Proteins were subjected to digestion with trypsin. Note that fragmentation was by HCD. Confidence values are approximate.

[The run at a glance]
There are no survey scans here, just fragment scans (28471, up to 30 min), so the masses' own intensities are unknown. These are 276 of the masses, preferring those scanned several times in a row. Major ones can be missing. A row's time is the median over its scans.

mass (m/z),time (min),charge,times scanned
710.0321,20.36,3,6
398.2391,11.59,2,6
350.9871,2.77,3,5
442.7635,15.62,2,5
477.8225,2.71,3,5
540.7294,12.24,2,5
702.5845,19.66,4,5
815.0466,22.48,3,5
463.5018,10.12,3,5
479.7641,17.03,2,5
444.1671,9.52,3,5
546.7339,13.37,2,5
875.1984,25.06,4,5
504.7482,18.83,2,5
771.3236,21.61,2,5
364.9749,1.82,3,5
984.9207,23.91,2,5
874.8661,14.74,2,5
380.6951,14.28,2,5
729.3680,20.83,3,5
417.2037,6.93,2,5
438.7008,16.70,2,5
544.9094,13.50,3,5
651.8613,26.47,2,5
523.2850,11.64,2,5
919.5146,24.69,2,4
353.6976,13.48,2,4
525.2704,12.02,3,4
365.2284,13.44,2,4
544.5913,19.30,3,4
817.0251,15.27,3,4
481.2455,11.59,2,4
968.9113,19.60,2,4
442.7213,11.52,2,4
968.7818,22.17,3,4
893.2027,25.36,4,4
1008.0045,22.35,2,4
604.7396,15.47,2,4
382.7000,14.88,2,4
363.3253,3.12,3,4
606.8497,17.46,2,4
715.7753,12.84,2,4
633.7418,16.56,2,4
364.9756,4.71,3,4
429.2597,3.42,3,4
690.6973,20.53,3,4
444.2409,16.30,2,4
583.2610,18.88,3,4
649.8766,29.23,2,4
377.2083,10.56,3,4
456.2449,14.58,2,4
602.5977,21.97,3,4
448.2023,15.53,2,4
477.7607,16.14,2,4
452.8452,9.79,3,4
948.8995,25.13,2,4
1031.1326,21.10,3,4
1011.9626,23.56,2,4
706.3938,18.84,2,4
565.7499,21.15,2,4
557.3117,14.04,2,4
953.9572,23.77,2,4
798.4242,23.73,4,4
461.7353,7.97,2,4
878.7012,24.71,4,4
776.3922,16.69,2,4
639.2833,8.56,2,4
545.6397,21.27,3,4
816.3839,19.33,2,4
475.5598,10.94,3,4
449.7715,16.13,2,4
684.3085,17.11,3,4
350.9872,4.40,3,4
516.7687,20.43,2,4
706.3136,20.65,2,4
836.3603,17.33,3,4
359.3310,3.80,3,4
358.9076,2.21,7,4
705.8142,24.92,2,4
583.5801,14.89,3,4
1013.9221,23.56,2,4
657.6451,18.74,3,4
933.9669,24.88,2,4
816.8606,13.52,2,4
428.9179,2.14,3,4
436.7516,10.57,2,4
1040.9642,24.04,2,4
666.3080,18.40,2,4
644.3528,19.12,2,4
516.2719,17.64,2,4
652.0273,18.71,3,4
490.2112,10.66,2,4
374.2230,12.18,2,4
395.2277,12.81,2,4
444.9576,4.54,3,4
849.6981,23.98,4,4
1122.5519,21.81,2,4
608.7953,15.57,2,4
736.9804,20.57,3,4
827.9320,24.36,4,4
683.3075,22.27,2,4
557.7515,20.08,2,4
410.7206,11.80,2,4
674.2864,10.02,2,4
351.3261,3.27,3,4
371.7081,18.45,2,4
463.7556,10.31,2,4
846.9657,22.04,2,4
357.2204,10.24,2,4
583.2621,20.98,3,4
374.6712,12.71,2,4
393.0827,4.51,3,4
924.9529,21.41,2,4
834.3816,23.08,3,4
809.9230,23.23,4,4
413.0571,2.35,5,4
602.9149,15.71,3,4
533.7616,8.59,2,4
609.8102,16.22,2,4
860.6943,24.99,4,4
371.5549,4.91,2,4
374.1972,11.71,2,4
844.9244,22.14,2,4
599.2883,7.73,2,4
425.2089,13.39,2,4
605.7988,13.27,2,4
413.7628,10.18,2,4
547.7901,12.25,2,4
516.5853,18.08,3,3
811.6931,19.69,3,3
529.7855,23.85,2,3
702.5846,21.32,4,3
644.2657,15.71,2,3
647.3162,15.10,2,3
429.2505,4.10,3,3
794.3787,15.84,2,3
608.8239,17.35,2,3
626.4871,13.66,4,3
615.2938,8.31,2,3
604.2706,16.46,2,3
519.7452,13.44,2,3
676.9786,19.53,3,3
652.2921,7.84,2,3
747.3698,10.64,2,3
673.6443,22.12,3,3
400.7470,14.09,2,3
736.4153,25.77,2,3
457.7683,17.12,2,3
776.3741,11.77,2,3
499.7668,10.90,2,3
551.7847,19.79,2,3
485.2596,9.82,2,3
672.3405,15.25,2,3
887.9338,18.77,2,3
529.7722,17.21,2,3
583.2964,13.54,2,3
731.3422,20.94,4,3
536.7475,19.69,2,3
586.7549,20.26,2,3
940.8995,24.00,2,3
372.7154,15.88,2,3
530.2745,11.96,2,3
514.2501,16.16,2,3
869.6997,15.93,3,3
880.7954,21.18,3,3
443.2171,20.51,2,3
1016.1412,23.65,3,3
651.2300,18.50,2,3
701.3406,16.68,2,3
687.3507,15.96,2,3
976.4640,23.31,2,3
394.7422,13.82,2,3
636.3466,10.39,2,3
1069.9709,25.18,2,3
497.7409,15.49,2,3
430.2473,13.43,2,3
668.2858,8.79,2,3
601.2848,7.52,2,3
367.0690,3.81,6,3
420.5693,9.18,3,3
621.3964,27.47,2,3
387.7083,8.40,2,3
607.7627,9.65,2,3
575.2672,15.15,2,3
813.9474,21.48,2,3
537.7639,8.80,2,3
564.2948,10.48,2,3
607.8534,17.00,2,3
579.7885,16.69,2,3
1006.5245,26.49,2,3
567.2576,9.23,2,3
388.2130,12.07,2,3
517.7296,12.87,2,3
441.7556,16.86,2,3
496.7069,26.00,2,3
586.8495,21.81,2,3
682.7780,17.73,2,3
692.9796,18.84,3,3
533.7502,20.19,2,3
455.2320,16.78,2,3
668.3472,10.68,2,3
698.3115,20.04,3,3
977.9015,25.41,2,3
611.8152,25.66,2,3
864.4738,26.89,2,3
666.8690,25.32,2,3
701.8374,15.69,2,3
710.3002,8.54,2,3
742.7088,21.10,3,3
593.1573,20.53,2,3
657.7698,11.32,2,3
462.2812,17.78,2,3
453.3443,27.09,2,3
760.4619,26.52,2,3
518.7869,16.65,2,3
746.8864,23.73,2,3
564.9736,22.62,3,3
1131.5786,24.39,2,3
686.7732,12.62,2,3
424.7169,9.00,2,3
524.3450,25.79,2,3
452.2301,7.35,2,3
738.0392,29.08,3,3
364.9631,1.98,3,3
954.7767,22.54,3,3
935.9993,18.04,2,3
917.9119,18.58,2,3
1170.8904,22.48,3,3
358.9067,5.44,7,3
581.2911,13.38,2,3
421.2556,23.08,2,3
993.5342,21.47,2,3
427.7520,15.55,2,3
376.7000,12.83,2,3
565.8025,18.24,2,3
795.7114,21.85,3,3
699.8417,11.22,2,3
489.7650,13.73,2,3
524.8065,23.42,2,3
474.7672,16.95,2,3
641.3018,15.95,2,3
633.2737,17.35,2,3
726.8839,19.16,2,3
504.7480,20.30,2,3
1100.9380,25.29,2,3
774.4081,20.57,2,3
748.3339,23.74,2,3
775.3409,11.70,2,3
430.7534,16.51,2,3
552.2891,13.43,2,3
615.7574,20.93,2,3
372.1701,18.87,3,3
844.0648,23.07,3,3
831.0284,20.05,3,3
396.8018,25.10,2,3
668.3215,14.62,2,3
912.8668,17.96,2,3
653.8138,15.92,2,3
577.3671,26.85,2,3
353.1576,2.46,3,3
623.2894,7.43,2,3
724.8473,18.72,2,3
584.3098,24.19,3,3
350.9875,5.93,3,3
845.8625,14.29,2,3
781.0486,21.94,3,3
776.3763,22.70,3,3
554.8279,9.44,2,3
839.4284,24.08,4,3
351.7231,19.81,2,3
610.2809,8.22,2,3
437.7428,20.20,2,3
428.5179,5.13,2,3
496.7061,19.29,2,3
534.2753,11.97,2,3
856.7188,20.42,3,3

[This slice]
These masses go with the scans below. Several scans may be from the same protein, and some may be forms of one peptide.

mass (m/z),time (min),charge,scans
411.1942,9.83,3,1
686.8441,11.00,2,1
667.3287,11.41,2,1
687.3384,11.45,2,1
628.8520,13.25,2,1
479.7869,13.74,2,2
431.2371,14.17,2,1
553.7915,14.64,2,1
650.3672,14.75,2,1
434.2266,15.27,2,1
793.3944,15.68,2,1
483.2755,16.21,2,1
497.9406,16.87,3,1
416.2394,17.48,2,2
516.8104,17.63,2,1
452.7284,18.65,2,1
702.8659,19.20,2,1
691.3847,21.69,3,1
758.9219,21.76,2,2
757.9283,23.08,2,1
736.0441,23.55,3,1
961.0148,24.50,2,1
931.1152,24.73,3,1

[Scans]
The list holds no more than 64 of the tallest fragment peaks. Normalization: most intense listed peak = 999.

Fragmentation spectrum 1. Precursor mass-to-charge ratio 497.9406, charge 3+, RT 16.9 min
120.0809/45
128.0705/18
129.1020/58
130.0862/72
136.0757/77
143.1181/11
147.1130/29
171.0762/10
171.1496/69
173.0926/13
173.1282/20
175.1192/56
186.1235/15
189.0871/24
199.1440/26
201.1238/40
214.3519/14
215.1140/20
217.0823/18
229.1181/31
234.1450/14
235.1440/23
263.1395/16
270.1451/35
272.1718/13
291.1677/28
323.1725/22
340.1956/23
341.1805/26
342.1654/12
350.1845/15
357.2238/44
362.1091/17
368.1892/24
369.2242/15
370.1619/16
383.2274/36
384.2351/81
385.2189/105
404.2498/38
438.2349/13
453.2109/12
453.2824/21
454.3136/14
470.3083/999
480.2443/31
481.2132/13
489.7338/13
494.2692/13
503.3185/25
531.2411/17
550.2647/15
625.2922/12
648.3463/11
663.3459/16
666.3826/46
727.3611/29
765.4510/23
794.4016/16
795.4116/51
Putative peptide: SEGKEPVVYVLGSK, 99%
Peak annotations: y_1 +K at 147.1130, y_2 +S at 234.1450, y_3 +G at 291.1677, y_4 +L at 404.2498, y_5 +V at 503.3185, y_6 +Y at 666.3826, y_7 +V at 765.4510, y_7^2 at 383.2274, b_2 +SE at 217.0823, b_5 +GKE at 531.2411, b_7 +PV at 727.3611, y_1-18 at 129.1020, y_1-17 at 130.0862, a_2 at 189.0871, imm(Y) at 136.0757

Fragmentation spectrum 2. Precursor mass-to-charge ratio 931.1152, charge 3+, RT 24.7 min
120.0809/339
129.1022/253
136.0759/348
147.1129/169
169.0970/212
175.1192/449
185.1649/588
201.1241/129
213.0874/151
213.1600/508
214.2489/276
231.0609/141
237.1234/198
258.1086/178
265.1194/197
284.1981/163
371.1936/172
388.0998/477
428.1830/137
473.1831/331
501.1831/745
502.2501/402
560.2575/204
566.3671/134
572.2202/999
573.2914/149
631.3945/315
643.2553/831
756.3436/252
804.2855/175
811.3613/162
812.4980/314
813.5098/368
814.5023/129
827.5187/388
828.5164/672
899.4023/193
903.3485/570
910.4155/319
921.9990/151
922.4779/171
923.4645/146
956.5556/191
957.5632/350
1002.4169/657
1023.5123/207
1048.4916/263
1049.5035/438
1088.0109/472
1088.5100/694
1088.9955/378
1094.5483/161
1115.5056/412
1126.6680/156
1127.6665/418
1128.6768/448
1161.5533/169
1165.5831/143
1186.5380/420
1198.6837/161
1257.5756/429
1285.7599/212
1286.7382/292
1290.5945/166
Putative peptide: VLADAFPDLNEASAFDQIDK[+58.0055]APEEK, 35% / something else, 65%
Peak annotations: y_1 +K at 147.1129, y_4 +PEE at 502.2501, y_5 +A at 573.2914, y_19^2 at 1088.0109, y_20^2 +F at 1161.5533, b_2 +VL at 213.1600, b_3 +A at 284.1981, y_1-18 at 129.1022, y_6-18^2 at 371.1936, a_2 at 185.1649, imm(F) at 120.0809, y_19^2 iso1 at 1088.5100

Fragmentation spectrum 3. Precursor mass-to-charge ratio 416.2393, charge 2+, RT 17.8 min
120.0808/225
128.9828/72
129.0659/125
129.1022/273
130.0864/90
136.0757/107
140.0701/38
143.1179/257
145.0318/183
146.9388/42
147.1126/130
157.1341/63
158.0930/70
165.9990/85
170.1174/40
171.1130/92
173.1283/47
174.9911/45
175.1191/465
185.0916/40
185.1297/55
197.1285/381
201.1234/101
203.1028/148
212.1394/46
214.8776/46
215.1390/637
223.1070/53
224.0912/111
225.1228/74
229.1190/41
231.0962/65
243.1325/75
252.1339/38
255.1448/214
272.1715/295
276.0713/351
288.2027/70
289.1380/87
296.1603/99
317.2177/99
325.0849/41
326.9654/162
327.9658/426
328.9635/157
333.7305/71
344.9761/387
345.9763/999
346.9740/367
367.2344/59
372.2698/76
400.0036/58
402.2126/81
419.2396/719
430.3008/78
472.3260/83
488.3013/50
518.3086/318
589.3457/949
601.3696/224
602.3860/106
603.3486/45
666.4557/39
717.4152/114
Putative peptide: EIAVFPR, 90%
Peak annotations: y_1 +R at 175.1191, y_2 +P at 272.1715, y_3 +F at 419.2396, y_4 +V at 518.3086, y_5 +A at 589.3457, b_2 +EI at 243.1325, y_1-17 at 158.0930, y_2-17 at 255.1448, y_3-17 at 402.2126, b_2-18 at 225.1228, b_3-18 at 296.1603, a_2 at 215.1390, imm(F) at 120.0808

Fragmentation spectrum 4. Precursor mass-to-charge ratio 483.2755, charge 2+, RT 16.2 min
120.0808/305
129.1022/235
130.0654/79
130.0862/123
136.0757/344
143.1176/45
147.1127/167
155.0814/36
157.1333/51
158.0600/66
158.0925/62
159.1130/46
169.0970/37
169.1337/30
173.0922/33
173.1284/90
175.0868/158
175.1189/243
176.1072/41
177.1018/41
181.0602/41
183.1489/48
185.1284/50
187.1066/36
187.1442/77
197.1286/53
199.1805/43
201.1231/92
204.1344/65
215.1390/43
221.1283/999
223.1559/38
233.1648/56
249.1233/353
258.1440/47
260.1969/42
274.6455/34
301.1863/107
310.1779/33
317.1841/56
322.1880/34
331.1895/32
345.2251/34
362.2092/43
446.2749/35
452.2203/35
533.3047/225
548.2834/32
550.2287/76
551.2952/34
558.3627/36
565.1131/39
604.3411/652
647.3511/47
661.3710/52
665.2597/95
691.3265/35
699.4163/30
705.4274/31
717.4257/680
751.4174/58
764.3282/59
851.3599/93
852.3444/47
Putative peptide: TFIASTGIR, 99%
Peak annotations: y_1 +R at 175.1189, y_3 +GI at 345.2251, y_4 +T at 446.2749, y_5 +S at 533.3047, y_6 +A at 604.3411, y_7 +I at 717.4257, b_2 +TF at 249.1233, b_3 +I at 362.2092, y_1-17 at 158.0925, y_7-18 at 699.4163, a_2 at 221.1283, internal IA-28 at 157.1333, internal IA at 185.1284, imm(F) at 120.0808

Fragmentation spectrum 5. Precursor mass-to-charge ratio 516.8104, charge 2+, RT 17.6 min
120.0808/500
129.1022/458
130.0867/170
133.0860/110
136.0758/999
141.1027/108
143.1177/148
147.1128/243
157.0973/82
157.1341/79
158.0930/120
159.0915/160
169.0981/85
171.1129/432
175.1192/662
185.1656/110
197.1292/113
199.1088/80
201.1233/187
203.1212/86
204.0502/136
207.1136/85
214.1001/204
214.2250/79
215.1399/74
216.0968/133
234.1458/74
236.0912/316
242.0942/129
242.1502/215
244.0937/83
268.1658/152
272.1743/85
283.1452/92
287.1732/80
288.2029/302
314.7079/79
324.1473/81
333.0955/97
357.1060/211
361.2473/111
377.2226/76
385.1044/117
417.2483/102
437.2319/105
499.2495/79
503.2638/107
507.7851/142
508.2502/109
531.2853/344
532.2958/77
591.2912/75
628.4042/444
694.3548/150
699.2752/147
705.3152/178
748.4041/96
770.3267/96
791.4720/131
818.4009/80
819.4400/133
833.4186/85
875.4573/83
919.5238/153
Putative peptide: LGAYPAVLTK, 99%
Peak annotations: y_1 +K at 147.1128, y_3 +LT at 361.2473, y_6 +PAV at 628.4042, y_6^2 at 314.7079, y_7 +Y at 791.4720, y_9 +GA at 919.5238, b_2 +LG at 171.1129, b_3 +A at 242.1502, y_1-18 at 129.1022, y_1-17 at 130.0867, a_2 at 143.1177, internal PAV at 268.1658, imm(Y) at 136.0758

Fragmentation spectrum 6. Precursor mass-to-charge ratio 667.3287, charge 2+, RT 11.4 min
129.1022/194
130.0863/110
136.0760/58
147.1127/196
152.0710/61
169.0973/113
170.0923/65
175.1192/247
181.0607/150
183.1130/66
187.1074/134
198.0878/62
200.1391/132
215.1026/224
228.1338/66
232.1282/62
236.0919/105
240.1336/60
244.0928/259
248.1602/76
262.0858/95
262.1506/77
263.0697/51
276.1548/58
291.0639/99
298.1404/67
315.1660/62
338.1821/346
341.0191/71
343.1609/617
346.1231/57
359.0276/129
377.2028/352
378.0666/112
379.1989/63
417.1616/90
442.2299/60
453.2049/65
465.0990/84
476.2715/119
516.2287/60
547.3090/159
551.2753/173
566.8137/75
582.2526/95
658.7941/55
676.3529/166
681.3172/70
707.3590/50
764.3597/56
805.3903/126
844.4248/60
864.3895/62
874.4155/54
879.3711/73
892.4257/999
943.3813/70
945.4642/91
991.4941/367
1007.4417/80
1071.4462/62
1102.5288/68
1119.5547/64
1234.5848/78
Putative peptide: VDQVSEEAVTEK, 99%
Peak annotations: y_1 +K at 147.1127, y_2 +E at 276.1548, y_3 +T at 377.2028, y_4 +V at 476.2715, y_5 +A at 547.3090, y_6 +E at 676.3529, y_7 +E at 805.3903, y_8 +S at 892.4257, y_9 +V at 991.4941, y_10 +Q at 1119.5547, y_11 +D at 1234.5848, b_2 +VD at 215.1026, b_3 +Q at 343.1609, b_4 +V at 442.2299, y_1-18 at 129.1022, y_1-17 at 130.0863, y_8-18 at 874.4155, y_10-17 at 1102.5288, y_10-18^2 at 551.2753, a_2 at 187.1074, a_3 at 315.1660, internal QV-28 at 200.1391, internal QV at 228.1338, internal DQ at 244.0928, internal SEE at 346.1231, internal SEEA at 417.1616
Apparently also in the isolation window: NM[+15.9949]QDM[+15.9949]VEDYR, charge 2, m/z 666.76; its peaks: y_1 at 175.1192, b_2 at 262.0858, y_2 at 338.1821, y_4 at 582.2526, y_5 at 681.3172, y_7 at 943.3813, y_8 at 1071.4462

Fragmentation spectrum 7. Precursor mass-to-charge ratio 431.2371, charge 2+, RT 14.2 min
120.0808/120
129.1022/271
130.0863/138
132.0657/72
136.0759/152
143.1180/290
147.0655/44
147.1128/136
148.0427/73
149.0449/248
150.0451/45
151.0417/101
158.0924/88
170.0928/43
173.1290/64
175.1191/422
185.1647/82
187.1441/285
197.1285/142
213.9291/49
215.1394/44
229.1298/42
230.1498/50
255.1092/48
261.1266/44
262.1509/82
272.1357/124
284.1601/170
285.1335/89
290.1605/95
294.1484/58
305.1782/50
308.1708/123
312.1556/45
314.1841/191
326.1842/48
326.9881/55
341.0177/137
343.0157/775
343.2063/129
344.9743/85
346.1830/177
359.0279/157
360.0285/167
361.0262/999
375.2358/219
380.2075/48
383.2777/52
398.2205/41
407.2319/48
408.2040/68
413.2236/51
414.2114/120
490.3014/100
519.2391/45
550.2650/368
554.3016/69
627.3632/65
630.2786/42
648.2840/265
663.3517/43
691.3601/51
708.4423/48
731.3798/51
Putative peptide: GIHFLM[+15.9949]K, 99%
Peak annotations: y_1 +K at 147.1128, y_2 +M[+15.9949] at 294.1484, y_3 +L at 407.2319, y_4 +F at 554.3016, y_5 +H at 691.3601, y_5^2 at 346.1830, b_3 +GIH at 308.1708, y_1-18 at 129.1022, y_1-17 at 130.0863, y_2-64 at 230.1498, y_4-64 at 490.3014, y_5-64 at 627.3632, y_5-64^2 at 314.1841, b_3-18 at 290.1605, a_2 at 143.1180, imm(F) at 120.0808

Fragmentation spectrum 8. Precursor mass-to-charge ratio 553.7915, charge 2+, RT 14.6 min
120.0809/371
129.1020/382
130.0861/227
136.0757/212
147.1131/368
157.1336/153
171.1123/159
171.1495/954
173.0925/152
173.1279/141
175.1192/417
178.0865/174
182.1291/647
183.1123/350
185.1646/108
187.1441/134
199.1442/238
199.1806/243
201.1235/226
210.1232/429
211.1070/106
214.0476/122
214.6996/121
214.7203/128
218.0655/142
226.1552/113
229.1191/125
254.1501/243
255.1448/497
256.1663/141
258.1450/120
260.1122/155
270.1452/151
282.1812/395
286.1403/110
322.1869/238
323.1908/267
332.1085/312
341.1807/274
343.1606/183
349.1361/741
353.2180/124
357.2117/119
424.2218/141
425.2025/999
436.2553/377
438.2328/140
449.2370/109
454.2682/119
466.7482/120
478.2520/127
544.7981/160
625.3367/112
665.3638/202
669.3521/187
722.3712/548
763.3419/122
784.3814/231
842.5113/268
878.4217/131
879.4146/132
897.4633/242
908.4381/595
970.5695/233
Putative peptide: VVGEPFTTEK, 99%
Peak annotations: y_1 +K at 147.1131, y_4 +TTE at 478.2520, y_6 +PF at 722.3712, y_8 +GE at 908.4381, b_2 +VV at 199.1442, b_3 +G at 256.1663, y_1-18 at 129.1020, y_1-17 at 130.0861, y_2-18 at 258.1450, a_2 at 171.1495, internal VGE at 286.1403, imm(F) at 120.0809

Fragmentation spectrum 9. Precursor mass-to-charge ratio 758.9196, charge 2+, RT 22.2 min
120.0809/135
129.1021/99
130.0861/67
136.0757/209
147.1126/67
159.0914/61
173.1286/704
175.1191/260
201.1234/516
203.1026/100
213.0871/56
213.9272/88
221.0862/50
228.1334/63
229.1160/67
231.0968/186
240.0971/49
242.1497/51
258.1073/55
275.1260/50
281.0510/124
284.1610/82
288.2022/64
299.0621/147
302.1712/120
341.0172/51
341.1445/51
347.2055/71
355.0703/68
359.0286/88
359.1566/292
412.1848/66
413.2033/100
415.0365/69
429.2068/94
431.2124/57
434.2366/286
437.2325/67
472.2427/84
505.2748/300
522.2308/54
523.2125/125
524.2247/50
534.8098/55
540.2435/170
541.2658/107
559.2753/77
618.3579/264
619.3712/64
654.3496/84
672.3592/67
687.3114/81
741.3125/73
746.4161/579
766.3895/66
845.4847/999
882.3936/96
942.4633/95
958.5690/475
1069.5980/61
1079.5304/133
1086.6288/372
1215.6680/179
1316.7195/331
Putative peptide: TVTEQIVQLASTAR, 99%
Peak annotations: y_1 +R at 175.1191, y_3 +TA at 347.2055, y_4 +S at 434.2366, y_5 +A at 505.2748, y_6 +L at 618.3579, y_7 +Q at 746.4161, y_8 +V at 845.4847, y_9 +I at 958.5690, y_10 +Q at 1086.6288, y_11 +E at 1215.6680, y_12 +T at 1316.7195, b_2 +TV at 201.1234, b_3 +T at 302.1712, b_4 +E at 431.2124, b_5 +Q at 559.2753, b_6 +I at 672.3592, y_10-17 at 1069.5980, y_10-18^2 at 534.8098, b_3-18 at 284.1610, b_4-18 at 413.2033, b_5-18 at 541.2658, b_6-18 at 654.3496, a_2 at 173.1286, internal TE-28 at 203.1026, internal TE-18 at 213.0871, internal VQ at 228.1334, internal TE at 231.0968, internal EQ-18 at 240.0971, internal QI at 242.1497, internal EQ at 258.1073, internal TEQ-18 at 341.1445, internal TEQ at 359.1566, internal TEQI at 472.2427

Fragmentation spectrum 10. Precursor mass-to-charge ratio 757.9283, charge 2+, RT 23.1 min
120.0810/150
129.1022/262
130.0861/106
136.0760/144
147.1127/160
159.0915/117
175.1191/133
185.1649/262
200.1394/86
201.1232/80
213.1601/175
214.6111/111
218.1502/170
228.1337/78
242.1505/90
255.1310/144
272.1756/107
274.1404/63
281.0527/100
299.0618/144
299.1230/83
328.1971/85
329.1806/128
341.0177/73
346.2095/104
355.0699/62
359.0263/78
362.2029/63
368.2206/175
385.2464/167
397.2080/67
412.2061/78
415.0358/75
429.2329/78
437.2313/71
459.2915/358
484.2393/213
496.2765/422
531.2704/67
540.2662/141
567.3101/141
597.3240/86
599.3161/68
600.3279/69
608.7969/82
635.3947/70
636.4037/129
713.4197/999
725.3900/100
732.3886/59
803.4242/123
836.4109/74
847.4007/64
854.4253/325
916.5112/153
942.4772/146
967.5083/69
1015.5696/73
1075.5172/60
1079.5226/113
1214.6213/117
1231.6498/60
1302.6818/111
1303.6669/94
Putative peptide: IVATDVLAEAVASQK, 99%
Peak annotations: y_1 +K at 147.1127, y_3 +SQ at 362.2029, y_7 at 732.3886, y_8 +A at 803.4242, y_9 +L at 916.5112, y_10 +V at 1015.5696, y_12 +TD at 1231.6498, y_13 +A at 1302.6818, b_2 +IV at 213.1601, b_4 +AT at 385.2464, y_1-18 at 129.1022, y_1-17 at 130.0861, y_12-17 at 1214.6213, a_2 at 185.1649

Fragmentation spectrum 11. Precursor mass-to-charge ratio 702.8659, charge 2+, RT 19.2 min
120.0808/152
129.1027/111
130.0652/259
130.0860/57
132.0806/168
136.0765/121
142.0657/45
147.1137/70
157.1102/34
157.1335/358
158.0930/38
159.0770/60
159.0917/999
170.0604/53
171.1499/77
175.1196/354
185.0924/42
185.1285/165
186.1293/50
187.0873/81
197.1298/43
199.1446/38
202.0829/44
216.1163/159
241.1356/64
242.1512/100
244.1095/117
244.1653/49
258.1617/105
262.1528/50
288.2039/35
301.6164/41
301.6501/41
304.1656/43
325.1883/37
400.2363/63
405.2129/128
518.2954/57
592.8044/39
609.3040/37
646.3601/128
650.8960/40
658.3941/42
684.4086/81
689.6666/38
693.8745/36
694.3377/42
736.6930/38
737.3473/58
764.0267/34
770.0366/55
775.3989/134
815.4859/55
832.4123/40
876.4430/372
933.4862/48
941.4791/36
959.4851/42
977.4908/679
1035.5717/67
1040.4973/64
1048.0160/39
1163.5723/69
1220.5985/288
Putative peptide: ALGWTTEQITER, 90%
Peak annotations: y_1 +R at 175.1196, y_2 +E at 304.1656, y_3 +T at 405.2129, y_4 +I at 518.2954, y_5 +Q at 646.3601, y_6 +E at 775.3989, y_7 +T at 876.4430, y_8 +T at 977.4908, y_9 +W at 1163.5723, y_10 +G at 1220.5985, b_2 +AL at 185.1285, b_3 +G at 242.1512, y_1-18 at 157.1102, y_1-17 at 158.0930, y_8-18 at 959.4851, a_2 at 157.1335, parent-17^2 at 694.3377, internal GW-28 at 216.1163, internal GW at 244.1095, imm(W) at 159.0917

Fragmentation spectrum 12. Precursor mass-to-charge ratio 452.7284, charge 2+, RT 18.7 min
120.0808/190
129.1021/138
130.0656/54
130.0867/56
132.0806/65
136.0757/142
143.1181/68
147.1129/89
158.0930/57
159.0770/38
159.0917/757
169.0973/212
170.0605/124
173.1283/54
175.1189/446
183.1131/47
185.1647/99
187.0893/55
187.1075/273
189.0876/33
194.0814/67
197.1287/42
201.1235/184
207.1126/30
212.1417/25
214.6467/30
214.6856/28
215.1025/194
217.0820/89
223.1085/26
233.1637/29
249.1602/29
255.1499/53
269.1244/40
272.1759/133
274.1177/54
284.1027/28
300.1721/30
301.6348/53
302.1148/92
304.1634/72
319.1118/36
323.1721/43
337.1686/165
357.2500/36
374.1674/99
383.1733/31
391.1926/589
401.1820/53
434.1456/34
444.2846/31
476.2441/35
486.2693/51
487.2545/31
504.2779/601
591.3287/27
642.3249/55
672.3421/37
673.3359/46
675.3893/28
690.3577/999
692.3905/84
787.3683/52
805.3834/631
Putative peptide: VDWLSER, 98%
Peak annotations: y_1 +R at 175.1189, y_2 +E at 304.1634, y_3 +S at 391.1926, y_4 +L at 504.2779, y_5 +W at 690.3577, y_6 +D at 805.3834, b_2 +VD at 215.1025, b_3 +W at 401.1820, y_1-17 at 158.0930, y_3-17 at 374.1674, y_4-18 at 486.2693, y_4-17 at 487.2545, y_5-18 at 672.3421, y_5-17 at 673.3359, y_5-17^2 at 337.1686, y_6-18 at 787.3683, b_3-18 at 383.1733, a_2 at 187.1075, internal LS-28 at 173.1283, internal LS-18 at 183.1131, internal SE-28 at 189.0876, internal LS at 201.1235, internal SE at 217.0820, internal WL-28 at 272.1759, internal DW-28 at 274.1177, internal WL at 300.1721, internal DW at 302.1148, imm(W) at 159.0917

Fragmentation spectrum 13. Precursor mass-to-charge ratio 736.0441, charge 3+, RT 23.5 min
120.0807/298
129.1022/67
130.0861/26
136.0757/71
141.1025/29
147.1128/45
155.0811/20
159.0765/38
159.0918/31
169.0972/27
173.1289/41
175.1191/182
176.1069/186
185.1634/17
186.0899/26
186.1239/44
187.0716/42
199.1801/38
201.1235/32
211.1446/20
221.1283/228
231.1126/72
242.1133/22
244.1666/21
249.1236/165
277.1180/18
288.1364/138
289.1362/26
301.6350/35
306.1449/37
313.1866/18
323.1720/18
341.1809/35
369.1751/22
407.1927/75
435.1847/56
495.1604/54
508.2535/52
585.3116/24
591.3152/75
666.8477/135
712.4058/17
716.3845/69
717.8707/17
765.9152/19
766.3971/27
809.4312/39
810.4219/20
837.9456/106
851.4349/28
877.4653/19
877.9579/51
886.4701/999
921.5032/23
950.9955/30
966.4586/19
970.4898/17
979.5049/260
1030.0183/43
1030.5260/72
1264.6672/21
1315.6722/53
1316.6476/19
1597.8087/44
Putative peptide: FTGEPGSVVPLRDTIEAFDR, 99%
Peak annotations: y_1 +R at 175.1191, y_4 +AFD at 508.2535, y_7 +TIE at 851.4349, y_8 +D at 966.4586, y_11^2 +PLR at 666.8477, y_12^2 +V at 716.3845, y_13^2 +V at 765.9152, y_14^2 +S at 809.4312, y_15^2 +G at 837.9456, y_16^2 +P at 886.4701, y_17^2 +E at 950.9955, y_18^2 +G at 979.5049, y_19^2 +T at 1030.0183, b_2 +FT at 249.1236, b_3 +G at 306.1449, b_4 +E at 435.1847, y_11-17 at 1315.6722, y_16-18^2 at 877.4653, y_16-17^2 at 877.9579, y_18-18^2 at 970.4898, b_2-18 at 231.1126, b_3-18 at 288.1364, a_2 at 221.1283, a_4 at 407.1927, internal PG at 155.0811, internal TG at 159.0765, internal GE at 187.0716, internal PL at 211.1446, internal PGS at 242.1133, internal PGSV at 341.1809, imm(F) at 120.0807, y_19^2 iso1 at 1030.5260

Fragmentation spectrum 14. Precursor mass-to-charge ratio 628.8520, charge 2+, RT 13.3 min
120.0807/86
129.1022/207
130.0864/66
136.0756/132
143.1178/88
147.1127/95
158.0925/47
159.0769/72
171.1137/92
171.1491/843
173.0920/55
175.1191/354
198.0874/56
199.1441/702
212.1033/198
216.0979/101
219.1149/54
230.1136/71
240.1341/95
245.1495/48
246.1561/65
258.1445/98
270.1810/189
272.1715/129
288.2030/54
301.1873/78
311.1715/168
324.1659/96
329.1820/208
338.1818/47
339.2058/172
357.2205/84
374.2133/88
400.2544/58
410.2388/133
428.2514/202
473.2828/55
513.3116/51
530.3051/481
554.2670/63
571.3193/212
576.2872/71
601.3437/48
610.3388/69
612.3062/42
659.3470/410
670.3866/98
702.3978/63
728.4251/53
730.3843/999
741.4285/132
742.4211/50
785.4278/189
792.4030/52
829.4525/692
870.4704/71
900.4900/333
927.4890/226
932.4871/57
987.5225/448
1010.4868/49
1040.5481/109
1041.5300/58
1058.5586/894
Putative peptide: VVASAVAEGVQAR, 99%
Peak annotations: y_1 +R at 175.1191, y_2 +A at 246.1561, y_3 +Q at 374.2133, y_4 +V at 473.2828, y_5 +G at 530.3051, y_6 +E at 659.3470, y_7 +A at 730.3843, y_8 +V at 829.4525, y_9 +A at 900.4900, y_10 +S at 987.5225, y_11 +A at 1058.5586, b_2 +VV at 199.1441, b_3 +A at 270.1810, b_5 +SA at 428.2514, y_1-17 at 158.0925, y_11-18 at 1040.5481, y_11-17 at 1041.5300, b_4-18 at 339.2058, b_5-18 at 410.2388, a_2 at 171.1491, a_5 at 400.2544, internal VA-28 at 143.1178, internal AS at 159.0769, internal VA at 171.1137, internal ASA-18 at 212.1033, internal ASA at 230.1136, internal VAS-18 at 240.1341, internal VAS at 258.1445, internal VASA at 329.1820

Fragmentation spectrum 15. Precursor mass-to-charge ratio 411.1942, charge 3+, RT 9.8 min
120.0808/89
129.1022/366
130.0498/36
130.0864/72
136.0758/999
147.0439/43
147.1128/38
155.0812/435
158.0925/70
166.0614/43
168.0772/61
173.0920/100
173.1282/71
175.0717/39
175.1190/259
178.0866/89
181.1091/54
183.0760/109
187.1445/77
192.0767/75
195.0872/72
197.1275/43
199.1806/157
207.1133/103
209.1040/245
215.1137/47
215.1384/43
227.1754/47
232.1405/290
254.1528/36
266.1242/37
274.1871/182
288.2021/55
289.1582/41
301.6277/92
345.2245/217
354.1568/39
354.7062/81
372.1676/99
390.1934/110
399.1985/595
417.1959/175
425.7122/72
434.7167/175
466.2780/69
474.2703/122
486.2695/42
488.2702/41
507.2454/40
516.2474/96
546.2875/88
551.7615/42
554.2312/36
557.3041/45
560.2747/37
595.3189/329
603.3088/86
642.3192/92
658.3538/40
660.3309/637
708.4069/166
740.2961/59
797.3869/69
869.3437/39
Putative peptide: EAYAHGEELGR, 99%
Peak annotations: y_1 +R at 175.1190, y_2 +G at 232.1405, y_3 +L at 345.2245, y_4 +E at 474.2703, y_5 +E at 603.3088, y_6 +G at 660.3309, y_7 +H at 797.3869, y_7^2 at 399.1985, y_8^2 +A at 434.7167, y_9^2 +Y at 516.2474, y_10^2 +A at 551.7615, y_1-17 at 158.0925, y_2-17 at 215.1137, y_6-18 at 642.3192, y_7-18^2 at 390.1934, y_8-18^2 at 425.7122, y_9-18^2 at 507.2454, b_2-18 at 183.0760, b_5-18 at 554.2312, b_7-18 at 740.2961, b_8-18 at 869.3437, a_2 at 173.0920, internal AH-28 at 181.1091, internal HG at 195.0872, internal AH at 209.1040, internal AHG at 266.1242, internal YAH at 372.1676, imm(Y) at 136.0758

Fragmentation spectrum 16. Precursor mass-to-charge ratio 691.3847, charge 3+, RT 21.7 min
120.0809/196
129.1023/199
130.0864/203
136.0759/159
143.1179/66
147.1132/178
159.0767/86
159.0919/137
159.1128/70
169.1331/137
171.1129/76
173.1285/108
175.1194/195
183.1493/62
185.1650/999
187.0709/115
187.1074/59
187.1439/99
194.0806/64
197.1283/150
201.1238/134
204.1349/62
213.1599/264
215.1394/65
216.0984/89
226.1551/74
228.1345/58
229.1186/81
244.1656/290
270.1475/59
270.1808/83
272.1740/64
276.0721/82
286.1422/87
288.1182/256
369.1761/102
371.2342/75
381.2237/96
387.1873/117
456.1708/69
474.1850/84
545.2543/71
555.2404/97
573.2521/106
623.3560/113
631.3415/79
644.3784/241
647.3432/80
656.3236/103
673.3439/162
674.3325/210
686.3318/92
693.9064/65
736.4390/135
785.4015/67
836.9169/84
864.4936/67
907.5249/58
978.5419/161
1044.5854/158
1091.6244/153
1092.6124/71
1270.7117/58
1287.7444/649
Putative peptide: VIGETGEVPVLNQIELHPK, 99%
Peak annotations: y_1 +K at 147.1132, y_2 +P at 244.1656, y_3 +H at 381.2237, y_5 +EL at 623.3560, y_6 +I at 736.4390, y_7 +Q at 864.4936, y_8 +N at 978.5419, y_9 +L at 1091.6244, y_11 +PV at 1287.7444, y_11^2 at 644.3784, y_12^2 +V at 693.9064, b_2 +VI at 213.1599, b_3 +G at 270.1808, b_7 at 686.3318, b_8 +V at 785.4015, y_1-18 at 129.1023, y_1-17 at 130.0864, y_2-18 at 226.1551, y_11-17 at 1270.7117, a_2 at 185.1650, internal IG-28 at 143.1179, internal TG at 159.0767, internal VP-28 at 169.1331, internal IG at 171.1129, internal GE at 187.0709, internal VP at 197.1283, internal EV-28 at 201.1238, internal LN at 228.1345, internal EV at 229.1186, internal GEV at 286.1422, internal GET at 288.1182, internal TGEV at 387.1873

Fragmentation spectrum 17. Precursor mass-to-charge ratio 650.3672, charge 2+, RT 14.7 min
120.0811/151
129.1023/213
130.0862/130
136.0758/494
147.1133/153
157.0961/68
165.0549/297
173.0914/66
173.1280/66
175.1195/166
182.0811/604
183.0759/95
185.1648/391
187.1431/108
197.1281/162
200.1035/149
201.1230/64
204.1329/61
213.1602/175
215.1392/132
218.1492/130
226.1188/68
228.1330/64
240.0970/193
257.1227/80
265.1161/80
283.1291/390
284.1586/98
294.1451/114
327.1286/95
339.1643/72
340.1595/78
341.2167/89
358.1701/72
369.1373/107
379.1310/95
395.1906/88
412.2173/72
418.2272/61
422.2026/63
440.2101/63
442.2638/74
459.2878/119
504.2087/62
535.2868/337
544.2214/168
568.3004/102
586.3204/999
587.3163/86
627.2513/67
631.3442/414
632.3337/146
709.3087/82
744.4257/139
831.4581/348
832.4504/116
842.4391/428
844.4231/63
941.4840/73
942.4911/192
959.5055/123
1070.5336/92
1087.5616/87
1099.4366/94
Putative peptide: LVQQSIGDQLAK, 99%
Peak annotations: y_1 +K at 147.1133, y_2 +A at 218.1492, y_4 +QL at 459.2878, y_6 +GD at 631.3442, y_7 +I at 744.4257, y_8 +S at 831.4581, y_9 +Q at 959.5055, y_10 +Q at 1087.5616, b_2 +LV at 213.1602, b_3 +Q at 341.2167, y_1-18 at 129.1023, y_1-17 at 130.0862, y_2-17 at 201.1230, y_4-17 at 442.2638, y_9-17 at 942.4911, y_10-17 at 1070.5336, y_10-18^2 at 535.2868, a_2 at 185.1648

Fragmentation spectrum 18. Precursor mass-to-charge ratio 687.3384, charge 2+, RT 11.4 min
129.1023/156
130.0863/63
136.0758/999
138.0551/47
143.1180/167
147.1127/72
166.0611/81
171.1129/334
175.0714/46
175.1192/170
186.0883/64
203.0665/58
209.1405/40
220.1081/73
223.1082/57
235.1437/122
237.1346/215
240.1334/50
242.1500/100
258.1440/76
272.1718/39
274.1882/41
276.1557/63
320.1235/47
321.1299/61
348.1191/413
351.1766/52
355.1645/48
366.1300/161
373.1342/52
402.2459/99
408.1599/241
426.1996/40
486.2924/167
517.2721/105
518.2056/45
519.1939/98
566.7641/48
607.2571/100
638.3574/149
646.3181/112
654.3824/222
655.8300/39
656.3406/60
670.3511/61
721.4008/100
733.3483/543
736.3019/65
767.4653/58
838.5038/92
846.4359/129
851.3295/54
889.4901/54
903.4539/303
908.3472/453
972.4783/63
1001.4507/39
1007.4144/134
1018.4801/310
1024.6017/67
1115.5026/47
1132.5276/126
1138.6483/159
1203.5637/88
Putative peptide: VAANN[+0.9840]GISEDQVR, 99%
Peak annotations: y_1 +R at 175.1192, y_2 +V at 274.1882, y_3 +Q at 402.2459, y_4 +D at 517.2721, y_5 +E at 646.3181, y_6 +S at 733.3483, y_7 +I at 846.4359, y_8 +G at 903.4539, y_9 +N[+0.9840] at 1018.4801, y_10 +N at 1132.5276, y_10^2 at 566.7641, y_11 +A at 1203.5637, b_2 +VA at 171.1129, b_3 +A at 242.1500, y_9-17 at 1001.4507, y_10-17 at 1115.5026, a_2 at 143.1180, internal GIS-18 at 240.1334, internal GIS at 258.1440, internal EDQ at 373.1342

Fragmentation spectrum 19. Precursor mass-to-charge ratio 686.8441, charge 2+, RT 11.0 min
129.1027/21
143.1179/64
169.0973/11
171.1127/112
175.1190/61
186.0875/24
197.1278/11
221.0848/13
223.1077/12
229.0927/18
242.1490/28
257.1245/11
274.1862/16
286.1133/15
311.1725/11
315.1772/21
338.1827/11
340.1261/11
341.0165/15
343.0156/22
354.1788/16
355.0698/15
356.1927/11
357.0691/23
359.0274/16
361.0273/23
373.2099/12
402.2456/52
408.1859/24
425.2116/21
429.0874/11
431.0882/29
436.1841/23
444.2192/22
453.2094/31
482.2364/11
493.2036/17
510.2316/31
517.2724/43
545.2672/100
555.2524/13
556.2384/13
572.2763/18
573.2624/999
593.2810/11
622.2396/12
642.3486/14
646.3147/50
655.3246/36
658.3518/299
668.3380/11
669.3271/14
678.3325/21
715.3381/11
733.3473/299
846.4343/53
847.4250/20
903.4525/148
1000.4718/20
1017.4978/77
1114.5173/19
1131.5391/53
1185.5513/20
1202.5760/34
Compared with scan 18, the neutral mass is about 0.99 Da lighter. Shared peaks include scan 18's y_1, y_2, y_3, y_4, y_5, y_6, y_7 and y_8. Shifted by that mass: that scan's y_9 to 1017.4978, y_10 to 1131.5391, y_11 to 1202.5760.
Putative peptide: VAANNGISEDQVR, 99%
Peak annotations: y_1 +R at 175.1190, y_2 +V at 274.1862, y_3 +Q at 402.2456, y_4 +D at 517.2724, y_5 +E at 646.3147, y_6 +S at 733.3473, y_7 +I at 846.4343, y_8 +G at 903.4525, y_9 +N at 1017.4978, y_10 +N at 1131.5391, y_11 +A at 1202.5760, b_2 +VA at 171.1127, b_3 +A at 242.1490, b_4 +N at 356.1927, y_6-18 at 715.3381, y_9-17 at 1000.4718, y_10-17 at 1114.5173, y_11-17 at 1185.5513, y_11-17^2 at 593.2810, b_4-18 at 338.1827, b_5-17 at 453.2094, b_6-17 at 510.2316, a_2 at 143.1179, parent-17^2 at 678.3325, internal AAN at 257.1245, internal NNG at 286.1133

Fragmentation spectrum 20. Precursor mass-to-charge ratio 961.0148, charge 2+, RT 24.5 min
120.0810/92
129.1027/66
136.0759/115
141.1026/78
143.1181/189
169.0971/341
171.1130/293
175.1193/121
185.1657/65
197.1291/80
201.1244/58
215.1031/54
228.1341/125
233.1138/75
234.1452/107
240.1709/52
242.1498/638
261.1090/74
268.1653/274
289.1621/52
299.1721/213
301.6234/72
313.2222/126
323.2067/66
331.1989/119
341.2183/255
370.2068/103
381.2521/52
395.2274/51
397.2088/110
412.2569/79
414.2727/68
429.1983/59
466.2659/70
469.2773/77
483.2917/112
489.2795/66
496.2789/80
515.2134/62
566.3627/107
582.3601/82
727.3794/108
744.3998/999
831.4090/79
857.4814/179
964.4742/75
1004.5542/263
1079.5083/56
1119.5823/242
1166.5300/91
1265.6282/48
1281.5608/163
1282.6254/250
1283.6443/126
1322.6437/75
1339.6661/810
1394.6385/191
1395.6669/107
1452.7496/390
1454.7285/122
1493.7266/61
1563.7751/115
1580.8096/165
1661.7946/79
Putative peptide: AVAVQLGYDFLPGTTVNR, 99%
Peak annotations: y_1 +R at 175.1193, y_2 +N at 289.1621, y_4 +TV at 489.2795, y_7 +PGT at 744.3998, y_8 +L at 857.4814, y_9 +F at 1004.5542, y_10 +D at 1119.5823, y_12 +GY at 1339.6661, y_13 +L at 1452.7496, y_14 +Q at 1580.8096, b_2 +AV at 171.1130, b_3 +A at 242.1498, b_4 +V at 341.2183, b_5 +Q at 469.2773, b_6 +L at 582.3601, y_7-17 at 727.3794, y_11-17 at 1265.6282, y_12-17 at 1322.6437, y_14-17 at 1563.7751, b_4-18 at 323.2067, a_2 at 143.1181, a_4 at 313.2222, internal TV at 201.1244, internal VQ at 228.1341, internal LPG at 268.1653, internal AVQ at 299.1721, internal AVQL at 412.2569, imm(F) at 120.0810, imm(Y) at 136.0759

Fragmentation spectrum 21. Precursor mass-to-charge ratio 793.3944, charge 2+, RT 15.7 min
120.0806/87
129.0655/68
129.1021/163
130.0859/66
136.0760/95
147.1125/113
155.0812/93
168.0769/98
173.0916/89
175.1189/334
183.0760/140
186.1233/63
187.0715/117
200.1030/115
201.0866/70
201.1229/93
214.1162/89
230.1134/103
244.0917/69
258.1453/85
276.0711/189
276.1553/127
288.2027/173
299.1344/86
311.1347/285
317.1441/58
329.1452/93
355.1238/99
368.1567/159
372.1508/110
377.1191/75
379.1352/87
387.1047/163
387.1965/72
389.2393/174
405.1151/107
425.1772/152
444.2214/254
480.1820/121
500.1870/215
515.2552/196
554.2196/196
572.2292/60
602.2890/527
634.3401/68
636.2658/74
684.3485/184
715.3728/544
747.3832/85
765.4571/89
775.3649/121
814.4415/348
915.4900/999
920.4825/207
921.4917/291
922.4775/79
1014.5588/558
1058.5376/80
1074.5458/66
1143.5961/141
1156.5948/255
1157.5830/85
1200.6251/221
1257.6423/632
Putative peptide: EAQGGEVTVLSAGPDR, 99%
Peak annotations: y_1 +R at 175.1189, y_3 +PD at 387.1965, y_4 +G at 444.2214, y_5 +A at 515.2552, y_6 +S at 602.2890, y_7 +L at 715.3728, y_8 +V at 814.4415, y_9 +T at 915.4900, y_10 +V at 1014.5588, y_11 +E at 1143.5961, y_12 +G at 1200.6251, y_13 +G at 1257.6423, b_2 +EA at 201.0866, b_3 +Q at 329.1452, b_6 +GGE at 572.2292, y_14-18^2 at 684.3485, b_2-18 at 183.0760, b_3-18 at 311.1347, b_4-18 at 368.1567, b_5-18 at 425.1772, b_6-18 at 554.2196, a_2 at 173.0916, internal AG at 129.0655, internal GP at 155.0812, internal GE at 187.0715, internal AQ at 200.1030, internal VT at 201.1229, internal GGE at 244.0917, internal QGGE at 372.1508

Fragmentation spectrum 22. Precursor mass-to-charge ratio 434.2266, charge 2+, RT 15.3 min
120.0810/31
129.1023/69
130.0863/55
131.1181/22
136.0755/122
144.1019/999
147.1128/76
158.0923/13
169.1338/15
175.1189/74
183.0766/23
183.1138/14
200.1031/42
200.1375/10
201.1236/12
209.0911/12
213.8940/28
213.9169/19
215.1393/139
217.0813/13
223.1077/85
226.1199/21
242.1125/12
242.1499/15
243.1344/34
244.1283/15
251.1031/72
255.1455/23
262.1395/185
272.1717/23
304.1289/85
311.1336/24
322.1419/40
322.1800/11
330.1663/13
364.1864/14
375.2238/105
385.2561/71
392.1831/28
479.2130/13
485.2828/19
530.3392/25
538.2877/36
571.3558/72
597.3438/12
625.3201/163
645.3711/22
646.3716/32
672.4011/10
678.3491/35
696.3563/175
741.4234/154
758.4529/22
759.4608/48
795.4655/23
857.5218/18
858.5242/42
Putative peptide: LTDYLDK, 70% / something else, 30%
Peak annotations: y_1 +K at 147.1128, y_2 +D at 262.1395, y_3 +L at 375.2238, y_4 +Y at 538.2877, b_2 +LT at 215.1393, b_3 +D at 330.1663, y_1-18 at 129.1023, y_1-17 at 130.0863, y_2-18 at 244.1283, internal DYL at 392.1831, imm(Y) at 136.0755

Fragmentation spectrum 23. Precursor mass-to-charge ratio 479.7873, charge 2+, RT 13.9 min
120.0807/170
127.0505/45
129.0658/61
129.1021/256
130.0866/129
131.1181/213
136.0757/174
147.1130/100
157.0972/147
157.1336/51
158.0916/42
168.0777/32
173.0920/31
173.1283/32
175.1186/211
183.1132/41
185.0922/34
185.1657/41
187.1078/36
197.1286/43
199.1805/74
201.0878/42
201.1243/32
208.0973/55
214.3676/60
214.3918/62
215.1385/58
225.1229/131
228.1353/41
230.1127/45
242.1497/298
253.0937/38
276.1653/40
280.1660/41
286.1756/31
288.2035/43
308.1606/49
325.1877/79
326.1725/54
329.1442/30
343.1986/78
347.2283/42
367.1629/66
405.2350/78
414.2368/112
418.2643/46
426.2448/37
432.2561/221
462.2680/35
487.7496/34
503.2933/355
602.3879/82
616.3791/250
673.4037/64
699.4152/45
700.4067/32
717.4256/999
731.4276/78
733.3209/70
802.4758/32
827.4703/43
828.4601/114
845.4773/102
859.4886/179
Putative peptide: IQTLAGVTR, 99%
Peak annotations: y_1 +R at 175.1186, y_2 +T at 276.1653, y_4 +GV at 432.2561, y_5 +A at 503.2933, y_6 +L at 616.3791, y_7 +T at 717.4256, y_8 +Q at 845.4773, b_2 +IQ at 242.1497, b_3 +T at 343.1986, y_1-17 at 158.0916, y_7-18 at 699.4152, y_8-18 at 827.4703, y_8-17 at 828.4601, y_8-18^2 at 414.2368, b_2-17 at 225.1229, b_3-18 at 325.1877, b_3-17 at 326.1725, internal AG at 129.0658, internal GV-28 at 129.1021, internal GV at 157.0972, internal VT-28 at 173.1283, internal VT-18 at 183.1132, internal TL-18 at 197.1286, internal VT at 201.1243, internal TL at 215.1385, internal AGV at 228.1353, internal QT at 230.1127, internal TLA at 286.1756

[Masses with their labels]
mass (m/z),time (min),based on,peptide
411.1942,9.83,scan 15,EAYAHGEELGR
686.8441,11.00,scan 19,VAANNGISEDQVR
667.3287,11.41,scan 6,VDQVSEEAVTEK
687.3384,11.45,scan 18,VAANN[+0.9840]GISEDQVR
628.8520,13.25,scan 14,VVASAVAEGVQAR
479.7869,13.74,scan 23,IQTLAGVTR
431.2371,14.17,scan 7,GIHFLM[+15.9949]K
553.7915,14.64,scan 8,VVGEPFTTEK
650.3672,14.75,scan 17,LVQQSIGDQLAK
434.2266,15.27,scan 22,LTDYLDK (uncertain)
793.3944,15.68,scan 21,EAQGGEVTVLSAGPDR
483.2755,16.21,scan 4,TFIASTGIR
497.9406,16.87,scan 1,SEGKEPVVYVLGSK
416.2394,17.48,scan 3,EIAVFPR
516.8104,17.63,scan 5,LGAYPAVLTK
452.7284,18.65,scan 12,VDWLSER
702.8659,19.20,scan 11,ALGWTTEQITER
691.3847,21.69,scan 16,VIGETGEVPVLNQIELHPK
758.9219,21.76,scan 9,TVTEQIVQLASTAR
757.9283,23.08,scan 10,IVATDVLAEAVASQK
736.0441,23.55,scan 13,FTGEPGSVVPLRDTIEAFDR
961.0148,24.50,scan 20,AVAVQLGYDFLPGTTVNR
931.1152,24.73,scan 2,VLADAFPDLNEASAFDQIDK[+58.0055]APEEK (only a guess)